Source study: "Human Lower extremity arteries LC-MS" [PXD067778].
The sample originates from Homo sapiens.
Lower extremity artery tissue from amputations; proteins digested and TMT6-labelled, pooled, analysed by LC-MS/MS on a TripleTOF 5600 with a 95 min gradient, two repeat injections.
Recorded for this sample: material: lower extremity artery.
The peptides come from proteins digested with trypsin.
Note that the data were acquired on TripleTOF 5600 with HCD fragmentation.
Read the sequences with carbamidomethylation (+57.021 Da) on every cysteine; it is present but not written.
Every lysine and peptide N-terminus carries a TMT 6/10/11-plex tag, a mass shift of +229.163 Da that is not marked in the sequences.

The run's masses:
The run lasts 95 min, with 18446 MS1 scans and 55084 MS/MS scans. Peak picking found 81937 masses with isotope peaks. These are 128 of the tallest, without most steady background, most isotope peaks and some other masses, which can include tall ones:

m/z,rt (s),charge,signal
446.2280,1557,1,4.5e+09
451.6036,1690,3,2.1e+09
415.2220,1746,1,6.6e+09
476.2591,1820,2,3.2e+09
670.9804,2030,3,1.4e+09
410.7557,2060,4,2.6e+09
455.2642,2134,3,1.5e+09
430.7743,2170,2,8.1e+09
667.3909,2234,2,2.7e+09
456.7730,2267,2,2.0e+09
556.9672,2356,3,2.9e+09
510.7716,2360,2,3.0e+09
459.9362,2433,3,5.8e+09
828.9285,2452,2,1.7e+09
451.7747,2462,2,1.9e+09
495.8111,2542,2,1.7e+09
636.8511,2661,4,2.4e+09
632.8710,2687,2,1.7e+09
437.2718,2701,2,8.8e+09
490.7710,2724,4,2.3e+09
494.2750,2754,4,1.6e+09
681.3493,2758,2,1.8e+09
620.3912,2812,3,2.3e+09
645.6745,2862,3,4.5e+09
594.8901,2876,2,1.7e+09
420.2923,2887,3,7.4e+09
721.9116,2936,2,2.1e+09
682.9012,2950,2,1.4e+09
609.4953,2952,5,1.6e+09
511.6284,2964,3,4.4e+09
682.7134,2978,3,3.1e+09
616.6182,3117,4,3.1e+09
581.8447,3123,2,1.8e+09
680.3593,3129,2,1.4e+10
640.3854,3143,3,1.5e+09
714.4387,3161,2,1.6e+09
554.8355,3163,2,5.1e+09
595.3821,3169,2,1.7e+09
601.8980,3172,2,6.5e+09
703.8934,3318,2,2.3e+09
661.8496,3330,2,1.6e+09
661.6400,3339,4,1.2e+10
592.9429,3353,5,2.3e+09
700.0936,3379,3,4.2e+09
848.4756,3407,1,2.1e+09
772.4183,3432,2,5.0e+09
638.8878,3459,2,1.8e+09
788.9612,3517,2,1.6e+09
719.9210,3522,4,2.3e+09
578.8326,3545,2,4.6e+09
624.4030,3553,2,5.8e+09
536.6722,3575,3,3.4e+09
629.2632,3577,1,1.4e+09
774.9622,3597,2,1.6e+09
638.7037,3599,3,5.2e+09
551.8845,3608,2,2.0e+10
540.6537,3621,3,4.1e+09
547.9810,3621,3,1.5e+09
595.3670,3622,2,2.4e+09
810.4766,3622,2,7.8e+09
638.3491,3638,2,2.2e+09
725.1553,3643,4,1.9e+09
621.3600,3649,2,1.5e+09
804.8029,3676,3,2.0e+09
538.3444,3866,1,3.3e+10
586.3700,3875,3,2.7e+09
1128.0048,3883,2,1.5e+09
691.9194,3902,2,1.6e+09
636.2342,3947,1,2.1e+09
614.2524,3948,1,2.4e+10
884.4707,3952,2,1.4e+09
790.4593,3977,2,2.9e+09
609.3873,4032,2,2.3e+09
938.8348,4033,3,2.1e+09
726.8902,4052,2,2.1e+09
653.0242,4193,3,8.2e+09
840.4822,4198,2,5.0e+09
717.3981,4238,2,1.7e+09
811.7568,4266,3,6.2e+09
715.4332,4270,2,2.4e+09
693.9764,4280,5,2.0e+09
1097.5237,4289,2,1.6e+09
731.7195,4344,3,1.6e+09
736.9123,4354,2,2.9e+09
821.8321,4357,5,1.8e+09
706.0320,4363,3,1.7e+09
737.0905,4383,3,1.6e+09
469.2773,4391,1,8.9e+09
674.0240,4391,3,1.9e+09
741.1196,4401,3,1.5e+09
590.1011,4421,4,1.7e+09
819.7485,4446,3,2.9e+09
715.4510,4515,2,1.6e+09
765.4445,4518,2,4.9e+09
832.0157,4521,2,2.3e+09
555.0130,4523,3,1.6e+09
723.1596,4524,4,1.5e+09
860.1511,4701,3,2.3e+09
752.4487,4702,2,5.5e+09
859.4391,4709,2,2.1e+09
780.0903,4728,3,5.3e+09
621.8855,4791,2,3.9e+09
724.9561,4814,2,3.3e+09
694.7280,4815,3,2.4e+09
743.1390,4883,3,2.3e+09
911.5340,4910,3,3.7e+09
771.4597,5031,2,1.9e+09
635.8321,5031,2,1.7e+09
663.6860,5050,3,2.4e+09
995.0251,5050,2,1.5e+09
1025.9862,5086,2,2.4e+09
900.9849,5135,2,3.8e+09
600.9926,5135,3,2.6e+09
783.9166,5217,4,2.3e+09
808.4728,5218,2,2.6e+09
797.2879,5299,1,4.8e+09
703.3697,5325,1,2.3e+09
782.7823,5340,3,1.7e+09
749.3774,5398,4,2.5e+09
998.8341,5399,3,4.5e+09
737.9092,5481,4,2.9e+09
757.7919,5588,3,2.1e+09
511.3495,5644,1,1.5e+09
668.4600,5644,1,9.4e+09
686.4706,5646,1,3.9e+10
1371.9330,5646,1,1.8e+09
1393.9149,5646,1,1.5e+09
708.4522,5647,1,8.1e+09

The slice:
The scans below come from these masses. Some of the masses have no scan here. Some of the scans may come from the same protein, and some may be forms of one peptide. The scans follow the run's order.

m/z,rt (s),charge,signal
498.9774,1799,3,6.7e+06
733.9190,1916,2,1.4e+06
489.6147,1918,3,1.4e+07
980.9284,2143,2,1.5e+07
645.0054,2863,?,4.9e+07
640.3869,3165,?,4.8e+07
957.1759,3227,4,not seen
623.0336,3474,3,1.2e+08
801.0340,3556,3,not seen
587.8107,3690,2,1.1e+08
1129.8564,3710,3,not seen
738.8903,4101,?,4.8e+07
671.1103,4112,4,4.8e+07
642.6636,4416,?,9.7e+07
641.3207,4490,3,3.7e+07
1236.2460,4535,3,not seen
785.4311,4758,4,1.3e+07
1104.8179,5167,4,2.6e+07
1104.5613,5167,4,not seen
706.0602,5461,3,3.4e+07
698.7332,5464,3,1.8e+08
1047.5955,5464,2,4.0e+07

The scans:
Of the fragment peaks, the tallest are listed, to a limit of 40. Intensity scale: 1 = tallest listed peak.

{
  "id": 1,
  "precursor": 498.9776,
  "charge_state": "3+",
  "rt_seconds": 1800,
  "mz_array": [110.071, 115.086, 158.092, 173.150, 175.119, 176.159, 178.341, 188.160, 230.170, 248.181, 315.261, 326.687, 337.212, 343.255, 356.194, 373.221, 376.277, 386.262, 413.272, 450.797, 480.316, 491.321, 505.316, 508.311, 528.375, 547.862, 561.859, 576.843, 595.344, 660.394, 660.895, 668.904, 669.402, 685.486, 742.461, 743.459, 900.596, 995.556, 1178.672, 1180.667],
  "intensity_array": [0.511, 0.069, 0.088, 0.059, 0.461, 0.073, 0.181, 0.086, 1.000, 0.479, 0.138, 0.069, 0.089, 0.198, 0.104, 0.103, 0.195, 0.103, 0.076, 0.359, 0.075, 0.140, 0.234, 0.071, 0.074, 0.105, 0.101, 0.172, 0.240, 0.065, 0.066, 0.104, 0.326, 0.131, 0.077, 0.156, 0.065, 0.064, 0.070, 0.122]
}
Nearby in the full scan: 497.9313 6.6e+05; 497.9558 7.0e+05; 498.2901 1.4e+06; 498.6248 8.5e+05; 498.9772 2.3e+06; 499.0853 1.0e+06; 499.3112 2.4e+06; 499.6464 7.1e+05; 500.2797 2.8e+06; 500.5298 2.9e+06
Peaks accounted for: y1 +R at 175.119; y3 +PT at 373.221; y6 +GKL at 900.596; y6 2+ at 450.797; y7 2+ +N[Deamidated] at 508.311; y8 2+ +H at 576.843; b1 +L at 343.255; b2 +H at 480.316; b3 +N[Deamidated] at 595.344; b4 2+ +G at 326.687; b5 2+ +K at 505.316; b6 2+ +L at 561.859; y1-NH3 at 158.092; y3-NH3 at 356.194; a1 at 315.261; internal GKL at 528.375; imm H at 110.071; tag ion at 230.170
Ranking:
1) LHN[Deamidated]GKLPTR 0.99

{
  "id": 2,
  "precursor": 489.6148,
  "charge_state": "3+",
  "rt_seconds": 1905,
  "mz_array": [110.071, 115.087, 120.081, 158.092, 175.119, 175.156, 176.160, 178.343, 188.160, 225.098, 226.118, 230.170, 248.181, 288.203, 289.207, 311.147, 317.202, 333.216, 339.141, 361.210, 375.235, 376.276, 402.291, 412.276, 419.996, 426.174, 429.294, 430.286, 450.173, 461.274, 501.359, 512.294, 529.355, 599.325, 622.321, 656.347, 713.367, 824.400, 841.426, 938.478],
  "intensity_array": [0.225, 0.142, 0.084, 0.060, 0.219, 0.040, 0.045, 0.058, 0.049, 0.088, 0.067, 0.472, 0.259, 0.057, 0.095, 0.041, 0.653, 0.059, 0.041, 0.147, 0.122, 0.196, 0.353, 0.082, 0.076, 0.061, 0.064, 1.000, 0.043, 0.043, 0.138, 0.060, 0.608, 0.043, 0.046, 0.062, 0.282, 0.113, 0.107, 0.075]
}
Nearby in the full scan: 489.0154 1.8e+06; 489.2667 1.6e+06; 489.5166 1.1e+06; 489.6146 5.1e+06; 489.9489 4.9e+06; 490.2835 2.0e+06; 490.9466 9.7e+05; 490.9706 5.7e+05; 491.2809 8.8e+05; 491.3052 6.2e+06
Peaks accounted for: y1 +R at 175.119; y2 +L at 288.203; y3 +S at 375.235; y4 +H at 512.294; y5 +S at 599.325; y6 +G at 656.347; y7 +G at 713.367; y8 +Q at 841.426; y9 +P at 938.478; b1 +S at 317.202; b2 +I at 430.286; b3 +V at 529.355; y1-NH3 at 158.092; y8-NH3 at 824.400; b2-H2O at 412.276; a1 at 289.207; a2 at 402.291; a3 at 501.359; internal SH at 225.098; internal PQ at 226.118; internal GGSH at 339.141; imm H at 110.071; tag ion at 230.170
Ranking:
1) SIVPQGGSHSLR 0.99

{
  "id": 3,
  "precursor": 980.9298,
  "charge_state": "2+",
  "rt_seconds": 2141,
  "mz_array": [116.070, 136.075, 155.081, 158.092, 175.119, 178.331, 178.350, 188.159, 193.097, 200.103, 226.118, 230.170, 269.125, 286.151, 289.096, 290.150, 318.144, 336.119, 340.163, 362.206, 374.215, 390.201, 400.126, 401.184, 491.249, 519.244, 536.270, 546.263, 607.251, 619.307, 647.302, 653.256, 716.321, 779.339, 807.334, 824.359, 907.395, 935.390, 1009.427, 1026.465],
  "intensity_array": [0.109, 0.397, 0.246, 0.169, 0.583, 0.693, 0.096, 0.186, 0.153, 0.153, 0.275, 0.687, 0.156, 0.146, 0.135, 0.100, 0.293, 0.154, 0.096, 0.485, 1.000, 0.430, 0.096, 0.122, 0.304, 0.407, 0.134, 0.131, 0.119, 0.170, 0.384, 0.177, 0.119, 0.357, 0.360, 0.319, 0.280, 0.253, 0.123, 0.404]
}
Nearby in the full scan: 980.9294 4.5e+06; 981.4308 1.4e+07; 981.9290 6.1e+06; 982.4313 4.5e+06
Peaks accounted for: y1 +R at 175.119; y3 +AQ at 374.215; y5 +GD at 546.263; y9 at 1026.465; b1 +C at 390.201; b2 +E at 519.244; b3 +Q at 647.302; b4 +C at 807.334; b5 +Q at 935.390; y1-NH3 at 158.092; y2-NH3 at 286.151; a1 at 362.206; a2 at 491.249; a3 at 619.307; a4 at 779.339; a5 at 907.395; internal PG at 155.081; internal AQ at 200.103; internal QP at 226.118; internal QC at 289.096; internal PGY at 318.144; internal YGD at 336.119; internal PGYYGD at 653.256; imm Y at 136.075; tag ion at 230.170
Ranking:
1) CEQCQPGYYGDAQR 0.99

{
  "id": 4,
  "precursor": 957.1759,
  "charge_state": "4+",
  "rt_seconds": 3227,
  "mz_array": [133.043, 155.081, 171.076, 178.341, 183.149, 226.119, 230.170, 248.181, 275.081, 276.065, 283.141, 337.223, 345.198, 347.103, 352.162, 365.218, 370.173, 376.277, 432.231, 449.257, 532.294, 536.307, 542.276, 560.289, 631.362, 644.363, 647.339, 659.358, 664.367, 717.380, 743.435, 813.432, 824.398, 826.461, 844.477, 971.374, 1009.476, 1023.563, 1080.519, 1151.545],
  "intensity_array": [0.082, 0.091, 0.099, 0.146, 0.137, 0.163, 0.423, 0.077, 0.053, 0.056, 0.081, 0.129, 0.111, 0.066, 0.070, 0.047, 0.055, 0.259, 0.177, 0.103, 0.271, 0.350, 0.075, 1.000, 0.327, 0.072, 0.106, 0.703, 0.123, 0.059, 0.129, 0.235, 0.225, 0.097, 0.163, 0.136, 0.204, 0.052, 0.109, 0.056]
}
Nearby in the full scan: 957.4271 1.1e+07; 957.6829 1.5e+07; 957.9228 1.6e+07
Peaks accounted for: y1 +K at 376.277; y2 +C at 536.307; y3 +Q at 664.367; y4 +C at 824.398; y6 +GQ at 1009.476; y7 +A at 1080.519; y8 +A at 1151.545; b1 +D at 345.198; b2 +S at 432.231; b3 +Q at 560.289; b4 +V at 659.358; b6 +PG at 813.432; b8 +PI at 1023.563; y3-NH3 at 647.339; b3-H2O at 542.276; a3 at 532.294; a4 at 631.362; internal PG at 155.081; internal PQ at 226.119; internal CN at 275.081; internal CD at 276.065; internal PQG at 283.141; internal CDA at 347.103; internal PGPI at 365.218; internal PQGS at 370.173; imm C(cam) at 133.043; tag ion at 230.170
Ranking:
1) DSQVPGPIGCNCDPQGSVSSQCDAAGQCQCK 0.90

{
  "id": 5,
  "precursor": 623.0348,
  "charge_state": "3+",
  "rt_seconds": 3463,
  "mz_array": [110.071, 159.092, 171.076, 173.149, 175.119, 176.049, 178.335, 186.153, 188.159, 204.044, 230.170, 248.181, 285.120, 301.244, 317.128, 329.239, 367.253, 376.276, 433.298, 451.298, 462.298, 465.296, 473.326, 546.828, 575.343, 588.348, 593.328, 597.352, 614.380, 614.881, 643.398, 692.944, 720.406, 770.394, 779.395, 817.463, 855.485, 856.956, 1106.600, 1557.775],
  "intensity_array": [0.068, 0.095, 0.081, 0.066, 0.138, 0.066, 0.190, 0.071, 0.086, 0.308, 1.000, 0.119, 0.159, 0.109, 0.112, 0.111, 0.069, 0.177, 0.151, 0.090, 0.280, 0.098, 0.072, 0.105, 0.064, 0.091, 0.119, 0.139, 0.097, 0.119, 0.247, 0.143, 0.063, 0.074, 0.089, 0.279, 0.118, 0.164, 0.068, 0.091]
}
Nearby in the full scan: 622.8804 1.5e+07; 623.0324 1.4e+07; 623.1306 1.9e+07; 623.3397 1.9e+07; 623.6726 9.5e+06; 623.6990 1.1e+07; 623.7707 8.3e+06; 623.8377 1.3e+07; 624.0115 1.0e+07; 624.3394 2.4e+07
Peaks accounted for: y1 +R at 175.119; y9 at 1106.600; b5 2+ at 465.296; b6 2+ +Y at 546.828; b7 2+ +T at 597.352; b7-H2O 2+ at 588.348; imm W at 159.092; tag ion at 230.170
Ranking:
1) SKSPAYTLVWTR 0.90

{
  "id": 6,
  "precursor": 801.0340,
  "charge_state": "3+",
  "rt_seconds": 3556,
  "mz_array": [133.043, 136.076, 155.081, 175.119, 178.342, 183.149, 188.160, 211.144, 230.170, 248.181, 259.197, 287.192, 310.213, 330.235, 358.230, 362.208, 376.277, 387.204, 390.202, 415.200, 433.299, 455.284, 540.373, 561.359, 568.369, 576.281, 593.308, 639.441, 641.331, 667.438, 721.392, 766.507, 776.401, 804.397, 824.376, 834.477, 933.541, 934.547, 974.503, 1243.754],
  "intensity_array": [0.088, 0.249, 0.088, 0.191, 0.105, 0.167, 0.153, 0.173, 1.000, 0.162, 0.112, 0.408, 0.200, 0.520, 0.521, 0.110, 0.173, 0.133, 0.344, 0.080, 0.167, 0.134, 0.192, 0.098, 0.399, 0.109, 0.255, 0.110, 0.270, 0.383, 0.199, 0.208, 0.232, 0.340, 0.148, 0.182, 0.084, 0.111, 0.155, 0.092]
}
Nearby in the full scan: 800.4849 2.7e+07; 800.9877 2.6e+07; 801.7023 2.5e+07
Peaks accounted for: y1 +R at 175.119; y5 at 593.308; y7 +CA at 824.376; b1 +C at 390.202; b4 +PPG at 641.331; b5 +Y at 804.397; b7 +IG at 974.503; y5-NH3 at 576.281; a1 at 362.208; a5 at 776.401; internal PPGY at 415.200; imm C(cam) at 133.043; imm Y at 136.076; tag ion at 230.170
Ranking:
1) CPPGYIGLSCQDCAPGYTR 0.90
Likely interfering peptide: GAPLVVICQGK [z=2] - b2 at 358.230; y1 at 376.277; y2 at 433.299; b3 at 455.284; y3 at 561.359; b4 at 568.369; b5 at 667.438; y4 at 721.392; b6 at 766.507; y5 at 834.477; y6 at 933.541

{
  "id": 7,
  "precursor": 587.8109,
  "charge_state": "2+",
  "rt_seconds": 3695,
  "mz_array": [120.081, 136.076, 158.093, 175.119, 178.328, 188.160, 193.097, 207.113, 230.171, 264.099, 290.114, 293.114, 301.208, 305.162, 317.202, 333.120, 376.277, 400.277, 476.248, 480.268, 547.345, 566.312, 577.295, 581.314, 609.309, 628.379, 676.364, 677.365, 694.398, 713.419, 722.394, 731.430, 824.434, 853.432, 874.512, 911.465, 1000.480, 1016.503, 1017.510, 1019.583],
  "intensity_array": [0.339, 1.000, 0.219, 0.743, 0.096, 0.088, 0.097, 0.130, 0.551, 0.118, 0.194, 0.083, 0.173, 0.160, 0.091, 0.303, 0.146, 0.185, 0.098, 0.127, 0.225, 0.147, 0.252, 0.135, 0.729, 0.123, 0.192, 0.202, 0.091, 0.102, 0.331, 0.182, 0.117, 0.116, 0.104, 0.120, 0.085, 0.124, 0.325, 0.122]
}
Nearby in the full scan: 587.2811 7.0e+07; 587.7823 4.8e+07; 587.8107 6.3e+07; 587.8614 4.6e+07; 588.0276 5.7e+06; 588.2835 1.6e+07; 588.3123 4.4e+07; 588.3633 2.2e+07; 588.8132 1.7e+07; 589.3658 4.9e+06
Peaks accounted for: y1 +R at 175.119; y4 +IMF at 566.312; b1 +S at 317.202; b2 +Y at 480.268; b3 +E at 609.309; b4 +I at 722.394; b5 +M at 853.432; y1-NH3 at 158.093; y2-NH3 at 305.162; a3 at 581.314; a4 at 694.398; internal YE at 293.114; imm F at 120.081; imm Y at 136.076; tag ion at 230.171
Ranking:
1) SYEIMFR 0.99

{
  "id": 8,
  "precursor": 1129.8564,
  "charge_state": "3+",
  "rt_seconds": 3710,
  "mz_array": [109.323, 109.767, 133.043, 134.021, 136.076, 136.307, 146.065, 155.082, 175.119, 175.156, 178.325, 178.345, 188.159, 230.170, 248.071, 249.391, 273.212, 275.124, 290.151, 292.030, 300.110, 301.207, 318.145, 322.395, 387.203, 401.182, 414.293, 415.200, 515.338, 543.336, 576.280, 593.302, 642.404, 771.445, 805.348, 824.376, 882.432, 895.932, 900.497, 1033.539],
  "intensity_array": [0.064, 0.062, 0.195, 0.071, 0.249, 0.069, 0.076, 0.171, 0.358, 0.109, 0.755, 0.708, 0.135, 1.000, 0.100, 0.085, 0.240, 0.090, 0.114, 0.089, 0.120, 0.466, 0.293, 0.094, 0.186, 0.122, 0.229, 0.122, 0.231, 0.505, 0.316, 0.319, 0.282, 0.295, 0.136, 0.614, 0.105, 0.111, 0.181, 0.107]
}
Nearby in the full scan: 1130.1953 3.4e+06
Against scan 6, this peptide measures about 986.47 Da heavier. Shared peaks include that scan's y1, y5 and y7.
Peaks accounted for: y1 +R at 175.119; y5 at 593.302; y7 +CA at 824.376; b1 +A at 301.207; b2 +L at 414.293; b3 +E at 543.336; b4 +V at 642.404; b5 +E at 771.445; b6 +E at 900.497; b13 2+ at 895.932; y5-NH3 at 576.280; a1 at 273.212; a3 at 515.338; internal PG at 155.082; internal SC at 248.071; internal PGY at 318.145; internal PPGY at 415.200; imm C(cam) at 133.043; imm Y at 136.076; tag ion at 230.170
Ranking:
1) ALEVEECRCPPGYIGLSCQDCAPGYTR 0.90

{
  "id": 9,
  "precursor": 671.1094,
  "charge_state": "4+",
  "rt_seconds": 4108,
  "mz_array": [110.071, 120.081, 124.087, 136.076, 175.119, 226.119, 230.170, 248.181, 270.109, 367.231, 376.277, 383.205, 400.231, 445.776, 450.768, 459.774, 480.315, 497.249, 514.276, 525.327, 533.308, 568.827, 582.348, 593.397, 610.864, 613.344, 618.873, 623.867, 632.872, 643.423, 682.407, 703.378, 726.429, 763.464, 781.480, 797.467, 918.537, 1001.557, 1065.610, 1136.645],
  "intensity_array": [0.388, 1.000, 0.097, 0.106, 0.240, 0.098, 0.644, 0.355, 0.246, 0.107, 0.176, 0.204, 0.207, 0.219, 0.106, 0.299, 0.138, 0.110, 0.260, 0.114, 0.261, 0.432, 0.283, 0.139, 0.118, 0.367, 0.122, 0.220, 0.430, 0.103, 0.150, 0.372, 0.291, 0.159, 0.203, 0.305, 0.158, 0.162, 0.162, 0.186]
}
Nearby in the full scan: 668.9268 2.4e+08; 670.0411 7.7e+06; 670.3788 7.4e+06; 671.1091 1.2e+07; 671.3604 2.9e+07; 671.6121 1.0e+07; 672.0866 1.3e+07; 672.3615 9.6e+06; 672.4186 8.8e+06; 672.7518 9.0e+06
Peaks accounted for: y1 +R at 175.119; y3 +PQ at 400.231; y4 +N at 514.276; y5 +V at 613.344; y6 +L at 726.429; y7 +A at 797.467; y9 +GF at 1001.557; b1 +H at 367.231; b2 +L at 480.315; b3 +I at 593.397; b5 +ST at 781.480; b6 +H at 918.537; b6 2+ at 459.774; b7 +F at 1065.610; b7 2+ at 533.308; b8 +A at 1136.645; b8 2+ at 568.827; b11 2+ +PGD at 703.378; y3-NH3 at 383.205; y4-NH3 at 497.249; b5-H2O at 763.464; b6-H2O 2+ at 450.768; internal PQ at 226.119; internal PGD at 270.109; imm H at 110.071; imm F at 120.081; tag ion at 230.170
Ranking:
1) HLISTHFAPGDFQGFALVNPQR 0.99

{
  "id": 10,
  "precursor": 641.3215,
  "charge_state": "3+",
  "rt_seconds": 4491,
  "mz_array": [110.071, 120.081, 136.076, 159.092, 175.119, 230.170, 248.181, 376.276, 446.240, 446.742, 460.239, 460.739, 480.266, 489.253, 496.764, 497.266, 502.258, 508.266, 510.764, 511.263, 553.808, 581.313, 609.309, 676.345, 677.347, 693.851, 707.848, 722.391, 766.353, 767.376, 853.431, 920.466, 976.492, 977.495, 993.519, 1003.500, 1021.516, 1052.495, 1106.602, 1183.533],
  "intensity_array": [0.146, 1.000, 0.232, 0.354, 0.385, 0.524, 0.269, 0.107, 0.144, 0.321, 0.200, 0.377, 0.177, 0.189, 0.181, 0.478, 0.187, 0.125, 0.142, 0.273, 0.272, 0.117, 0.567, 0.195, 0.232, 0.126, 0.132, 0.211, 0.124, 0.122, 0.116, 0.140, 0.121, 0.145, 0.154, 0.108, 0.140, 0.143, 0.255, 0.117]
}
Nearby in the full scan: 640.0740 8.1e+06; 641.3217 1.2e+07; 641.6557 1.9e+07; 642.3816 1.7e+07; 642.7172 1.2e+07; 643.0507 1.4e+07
Relative to scan 7, this peptide measures about 747.34 Da heavier. The peaks in common include that scan's b2, b3, b4, b5 and y1.
Peaks accounted for: y1 +R at 175.119; y3 +FW at 508.266; y5 +EE at 766.353; b2 +SY at 480.266; b3 +E at 609.309; b4 +I at 722.391; b5 +M at 853.431; b9 2+ at 707.848; y7-NH3 at 1052.495; y8-NH3 at 1183.533; a3 at 581.313; imm F at 120.081; imm Y at 136.076; imm W at 159.092; tag ion at 230.170
Ranking:
1) SYEIMFREEFWR 0.99

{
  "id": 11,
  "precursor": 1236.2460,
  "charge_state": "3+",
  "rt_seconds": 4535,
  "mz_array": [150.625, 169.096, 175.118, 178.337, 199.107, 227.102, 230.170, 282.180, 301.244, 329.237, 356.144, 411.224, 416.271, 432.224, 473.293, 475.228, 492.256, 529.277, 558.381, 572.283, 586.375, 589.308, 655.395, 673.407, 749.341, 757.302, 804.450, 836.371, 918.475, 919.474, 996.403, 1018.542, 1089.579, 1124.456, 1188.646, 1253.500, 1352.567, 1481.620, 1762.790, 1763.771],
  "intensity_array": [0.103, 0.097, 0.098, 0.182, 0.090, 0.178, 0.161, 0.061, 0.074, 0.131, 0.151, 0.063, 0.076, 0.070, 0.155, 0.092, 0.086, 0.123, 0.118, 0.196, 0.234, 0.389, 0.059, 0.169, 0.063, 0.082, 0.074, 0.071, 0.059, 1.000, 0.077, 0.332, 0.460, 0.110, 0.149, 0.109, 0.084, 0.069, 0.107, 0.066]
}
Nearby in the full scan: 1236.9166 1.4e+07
Peaks accounted for: y1 +R at 175.118; y4 +PGY at 492.256; y5 +P at 589.308; y6 +C at 749.341; y7 +S at 836.371; y8 +C at 996.403; y9 +Q at 1124.456; y10 +E at 1253.500; y11 +V at 1352.567; y12 +E at 1481.620; y15 +PAL at 1762.790; b1 +V at 329.237; b2 +S at 416.271; b3 +G at 473.293; b4 +I at 586.375; b5 +S at 673.407; b6 +M at 804.450; b7 +D at 919.474; b8 +V at 1018.542; b9 +A at 1089.579; b10 +V at 1188.646; y4-NH3 at 475.228; y5-NH3 at 572.283; b5-H2O at 655.395; a1 at 301.244; a4 at 558.381; internal PA at 169.096; internal PE-CO at 199.107; internal PE at 227.102; internal PAL at 282.180; internal PEE at 356.144; internal PALE at 411.224; tag ion at 230.170
Ranking:
1) VSGISMDVAVPEETGQDPALEVEQCSCPPGYR 0.99

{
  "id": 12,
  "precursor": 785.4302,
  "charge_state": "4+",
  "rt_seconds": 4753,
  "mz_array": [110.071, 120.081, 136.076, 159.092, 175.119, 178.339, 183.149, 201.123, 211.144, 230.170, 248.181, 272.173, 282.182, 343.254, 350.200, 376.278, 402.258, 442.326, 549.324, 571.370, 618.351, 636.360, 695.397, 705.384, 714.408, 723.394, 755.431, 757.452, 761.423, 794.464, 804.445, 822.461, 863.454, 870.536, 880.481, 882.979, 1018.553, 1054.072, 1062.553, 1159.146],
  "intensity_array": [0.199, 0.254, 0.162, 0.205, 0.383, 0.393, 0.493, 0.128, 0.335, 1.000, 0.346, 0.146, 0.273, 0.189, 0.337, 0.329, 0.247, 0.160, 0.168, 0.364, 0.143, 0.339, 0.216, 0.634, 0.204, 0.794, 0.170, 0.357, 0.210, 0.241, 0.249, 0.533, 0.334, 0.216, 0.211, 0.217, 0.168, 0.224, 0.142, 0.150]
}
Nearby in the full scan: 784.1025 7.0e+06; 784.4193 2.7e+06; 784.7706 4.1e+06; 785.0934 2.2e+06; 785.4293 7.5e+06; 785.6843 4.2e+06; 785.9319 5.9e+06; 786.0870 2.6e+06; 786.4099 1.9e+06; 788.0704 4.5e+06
Peaks accounted for: y1 +R at 175.119; y2 +P at 272.173; y8 at 880.481; y17 2+ at 882.979; y20 2+ +ASI at 1018.553; y21 2+ +A at 1054.072; y23 2+ +PL at 1159.146; b2 +AT at 402.258; b3 +F at 549.324; b4 +S at 636.360; b5 +S at 723.394; b6 +V at 822.461; y8-NH3 at 863.454; y10-NH3 at 1062.553; b4-H2O at 618.351; b5-H2O at 705.384; b6-H2O at 804.445; a5 at 695.397; a6 at 794.464; internal PL-CO at 183.149; internal SI at 201.123; internal PL at 211.144; internal PLA at 282.182; imm F at 120.081; tag ion at 230.170
Ranking:
1) ATFSSVPLAASISAVSLEVAQPGPSNRPR 0.90

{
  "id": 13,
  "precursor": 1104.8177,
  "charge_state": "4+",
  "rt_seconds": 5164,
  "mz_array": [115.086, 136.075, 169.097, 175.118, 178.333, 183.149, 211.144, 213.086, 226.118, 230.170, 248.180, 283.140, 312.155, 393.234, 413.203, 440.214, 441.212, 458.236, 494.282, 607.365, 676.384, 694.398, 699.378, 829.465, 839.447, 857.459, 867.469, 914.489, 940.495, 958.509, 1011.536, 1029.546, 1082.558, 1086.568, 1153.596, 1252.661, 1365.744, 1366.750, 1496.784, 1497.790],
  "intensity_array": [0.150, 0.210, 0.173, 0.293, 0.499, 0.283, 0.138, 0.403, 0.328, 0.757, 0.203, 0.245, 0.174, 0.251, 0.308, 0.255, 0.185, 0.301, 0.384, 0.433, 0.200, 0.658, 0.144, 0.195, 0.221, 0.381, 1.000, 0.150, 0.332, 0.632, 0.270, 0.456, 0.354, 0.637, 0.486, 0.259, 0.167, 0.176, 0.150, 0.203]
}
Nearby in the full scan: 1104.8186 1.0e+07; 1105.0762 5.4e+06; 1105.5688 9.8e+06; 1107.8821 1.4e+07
Peaks accounted for: y1 +R at 175.118; y4 +GPE at 458.236; y6 +LQ at 699.378; y8 +PA at 867.469; y10 +SQ at 1082.558; y11 +A at 1153.596; y12 +V at 1252.661; y13 +L at 1365.744; y14 +M at 1496.784; b1 +Y at 393.234; b2 +T at 494.282; b3 +L at 607.365; b4 +S at 694.398; b5 +Y at 857.459; b6 +T at 958.509; b7 +A at 1029.546; b8 +G at 1086.568; y4-NH3 at 441.212; b4-H2O at 676.384; b5-H2O at 839.447; b6-H2O at 940.495; b7-H2O at 1011.536; a5 at 829.465; internal PA at 169.097; internal PL-CO at 183.149; internal PL at 211.144; internal DP at 213.086; internal PQ at 226.118; internal GPQ at 283.140; internal PDV at 312.155; internal PLSD at 413.203; internal PDVQ at 440.214; imm Y at 136.075; tag ion at 230.170; y13 M+1 at 1366.750; y14 M+1 at 1497.790
Ranking:
1) YTLSYTAGPQGSPLSDPDVQITGNNIMLVASQPALQGPER via the M+1 peak 0.85
2) something unlisted 0.15

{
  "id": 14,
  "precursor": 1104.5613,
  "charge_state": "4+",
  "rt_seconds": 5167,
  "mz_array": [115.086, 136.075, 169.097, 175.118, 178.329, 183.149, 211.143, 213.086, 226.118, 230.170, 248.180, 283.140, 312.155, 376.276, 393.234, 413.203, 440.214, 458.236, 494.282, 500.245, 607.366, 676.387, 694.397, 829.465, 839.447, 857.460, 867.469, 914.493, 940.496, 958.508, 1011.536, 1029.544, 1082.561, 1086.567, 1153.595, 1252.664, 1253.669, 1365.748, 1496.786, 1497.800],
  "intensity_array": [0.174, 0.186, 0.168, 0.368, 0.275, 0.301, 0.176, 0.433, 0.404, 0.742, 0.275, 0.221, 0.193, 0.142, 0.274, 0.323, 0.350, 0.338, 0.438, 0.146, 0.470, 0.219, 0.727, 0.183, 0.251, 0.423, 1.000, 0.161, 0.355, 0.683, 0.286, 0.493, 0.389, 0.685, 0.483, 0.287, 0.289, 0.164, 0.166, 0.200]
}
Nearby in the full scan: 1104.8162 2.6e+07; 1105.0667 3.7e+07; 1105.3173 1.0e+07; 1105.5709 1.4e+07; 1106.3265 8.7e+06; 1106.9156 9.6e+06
Peaks accounted for: y1 +R at 175.118; y4 +GPE at 458.236; y8 at 867.469; y10 +SQ at 1082.561; y11 +A at 1153.595; y12 +V at 1252.664; y13 +L at 1365.748; y14 +M at 1496.786; b1 +Y at 393.234; b2 +T at 494.282; b3 +L at 607.366; b4 +S at 694.397; b5 +Y at 857.460; b6 +T at 958.508; b7 +A at 1029.544; b8 +G at 1086.567; b4-H2O at 676.387; b5-H2O at 839.447; b6-H2O at 940.496; b7-H2O at 1011.536; a5 at 829.465; internal PA at 169.097; internal PL-CO at 183.149; internal PL at 211.143; internal DP at 213.086; internal PQ at 226.118; internal GPQ at 283.140; internal PDV at 312.155; internal PLSD at 413.203; internal PDVQ at 440.214; imm Y at 136.075; tag ion at 230.170; y12 M+1 at 1253.669; y14 M+1 at 1497.800
Ranking:
1) YTLSYTAGPQGSPLSDPDVQITGNNIMLVASQPALQGPER 0.90

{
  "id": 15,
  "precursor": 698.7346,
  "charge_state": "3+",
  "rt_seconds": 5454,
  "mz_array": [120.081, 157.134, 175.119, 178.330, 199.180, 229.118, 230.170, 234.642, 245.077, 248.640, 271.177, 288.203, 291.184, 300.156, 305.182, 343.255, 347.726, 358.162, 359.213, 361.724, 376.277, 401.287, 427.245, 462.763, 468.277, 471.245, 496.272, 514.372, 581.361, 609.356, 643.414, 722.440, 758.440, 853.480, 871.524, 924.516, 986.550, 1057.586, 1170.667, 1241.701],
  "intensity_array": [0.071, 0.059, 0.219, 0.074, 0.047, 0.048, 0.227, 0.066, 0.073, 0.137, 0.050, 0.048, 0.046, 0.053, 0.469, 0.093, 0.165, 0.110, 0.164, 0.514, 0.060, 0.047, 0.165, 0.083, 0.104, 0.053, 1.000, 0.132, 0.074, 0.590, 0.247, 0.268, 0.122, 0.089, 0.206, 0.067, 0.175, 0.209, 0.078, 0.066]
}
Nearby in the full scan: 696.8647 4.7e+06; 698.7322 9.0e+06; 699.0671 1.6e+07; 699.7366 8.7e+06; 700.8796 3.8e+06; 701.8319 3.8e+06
Peaks accounted for: y1 +R at 175.119; y2 +I at 288.203; y3 +L at 401.287; y4 +L at 514.372; y5 +E at 643.414; y6 +D at 758.440; y7 +L at 871.524; y8 +D at 986.550; y9 +A at 1057.586; y10 +L at 1170.667; y11 +A at 1241.701; b1 +E at 359.213; b2 +H at 496.272; b2 2+ at 248.640; b3 +L at 609.356; b3 2+ at 305.182; b4 +L at 722.440; b4 2+ at 361.724; b5 +M at 853.480; b5 2+ at 427.245; b6 +A at 924.516; b6 2+ at 462.763; y2-NH3 at 271.177; a2 at 468.277; a3 at 581.361; internal DL at 229.118; internal DE at 245.077; internal LAD at 300.156; internal LDE at 358.162; internal LDEL at 471.245; tag ion at 230.170
Ranking:
1) EHLLMALADLDELLIR 0.99

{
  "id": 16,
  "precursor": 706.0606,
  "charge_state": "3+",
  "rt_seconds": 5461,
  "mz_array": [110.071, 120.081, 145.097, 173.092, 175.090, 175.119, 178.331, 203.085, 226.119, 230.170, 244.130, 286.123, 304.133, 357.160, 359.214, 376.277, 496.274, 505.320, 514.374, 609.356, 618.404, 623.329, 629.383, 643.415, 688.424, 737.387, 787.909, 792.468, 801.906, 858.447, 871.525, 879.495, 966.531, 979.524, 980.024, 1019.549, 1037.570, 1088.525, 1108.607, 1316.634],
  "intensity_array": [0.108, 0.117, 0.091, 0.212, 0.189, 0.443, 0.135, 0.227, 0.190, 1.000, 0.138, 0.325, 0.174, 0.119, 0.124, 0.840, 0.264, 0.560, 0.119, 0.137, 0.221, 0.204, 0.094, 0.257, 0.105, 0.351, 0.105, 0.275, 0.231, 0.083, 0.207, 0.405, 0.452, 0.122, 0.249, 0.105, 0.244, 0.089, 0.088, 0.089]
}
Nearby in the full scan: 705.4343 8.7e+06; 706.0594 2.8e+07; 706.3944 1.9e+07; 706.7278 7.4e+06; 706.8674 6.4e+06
Compared with scan 15, the neutral mass is about 21.98 Da heavier. Recurring here: scan 15's b1, b2, b3, y1, y4, y5 and y7.
Peaks accounted for: y1 +R at 175.119; y4 +LLI at 514.374; y5 +E at 643.415; y7 +LD at 871.525; b1 +E at 359.214; b2 +H at 496.274; b3 +L at 609.356; b9 2+ at 623.329; b11 2+ +LD at 737.387; b12 2+ +E at 801.906; b13 2+ +L at 858.447; imm H at 110.071; tag ion at 230.170
Ranking:
1) EHLLMALADLDELLIR plus a sodium ion in place of a proton (+21.982 Da), site not determined 0.90

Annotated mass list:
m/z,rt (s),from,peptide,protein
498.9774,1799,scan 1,LHN[Deamidated]GKLPTR,HSPG2
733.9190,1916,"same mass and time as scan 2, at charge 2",SIVPQGGSHSLR,HSPG2
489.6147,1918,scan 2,SIVPQGGSHSLR,HSPG2
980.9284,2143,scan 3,CEQCQPGYYGDAQR,HSPG2
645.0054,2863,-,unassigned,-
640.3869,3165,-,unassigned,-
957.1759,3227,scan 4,DSQVPGPIGCNCDPQGSVSSQCDAAGQCQCK,HSPG2
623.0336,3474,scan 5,SKSPAYTLVWTR,HSPG2
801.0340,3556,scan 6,CPPGYIGLSCQDCAPGYTR,HSPG2
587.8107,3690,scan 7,SYEIMFR,HSPG2
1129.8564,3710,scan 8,ALEVEECRCPPGYIGLSCQDCAPGYTR,HSPG2
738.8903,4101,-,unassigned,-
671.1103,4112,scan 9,HLISTHFAPGDFQGFALVNPQR,HSPG2
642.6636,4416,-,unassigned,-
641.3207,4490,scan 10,SYEIMFREEFWR,HSPG2
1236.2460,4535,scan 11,VSGISMDVAVPEETGQDPALEVEQCSCPPGYR,HSPG2
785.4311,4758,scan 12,ATFSSVPLAASISAVSLEVAQPGPSNRPR,HSPG2
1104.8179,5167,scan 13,YTLSYTAGPQGSPLSDPDVQITGNNIMLVASQPALQGPER via the M+1 peak,HSPG2
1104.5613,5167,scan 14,YTLSYTAGPQGSPLSDPDVQITGNNIMLVASQPALQGPER,HSPG2
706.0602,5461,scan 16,"EHLLMALADLDELLIR and a sodium ion in place of a proton (+21.982 Da), position not fixed by the fragments",HSPG2
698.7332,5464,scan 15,EHLLMALADLDELLIR,HSPG2
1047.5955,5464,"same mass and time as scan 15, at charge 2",EHLLMALADLDELLIR,HSPG2

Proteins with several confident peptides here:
- Scans 1, 2, 3, 4, 5, 6, 7, 8, 9, 10, 11, 12, 13, 14, 15 and 16: 14 peptides of Basement membrane-specific heparan sulfate proteoglycan core protein (HSPG2, P98160). These scans cover residues 1102-1133, 1187-1200, 1266-1296, 1342-1363, 1417-1456, 1458-1469, 1479-1550, 1686-1697 and 1797-1817 of its 4391 residues.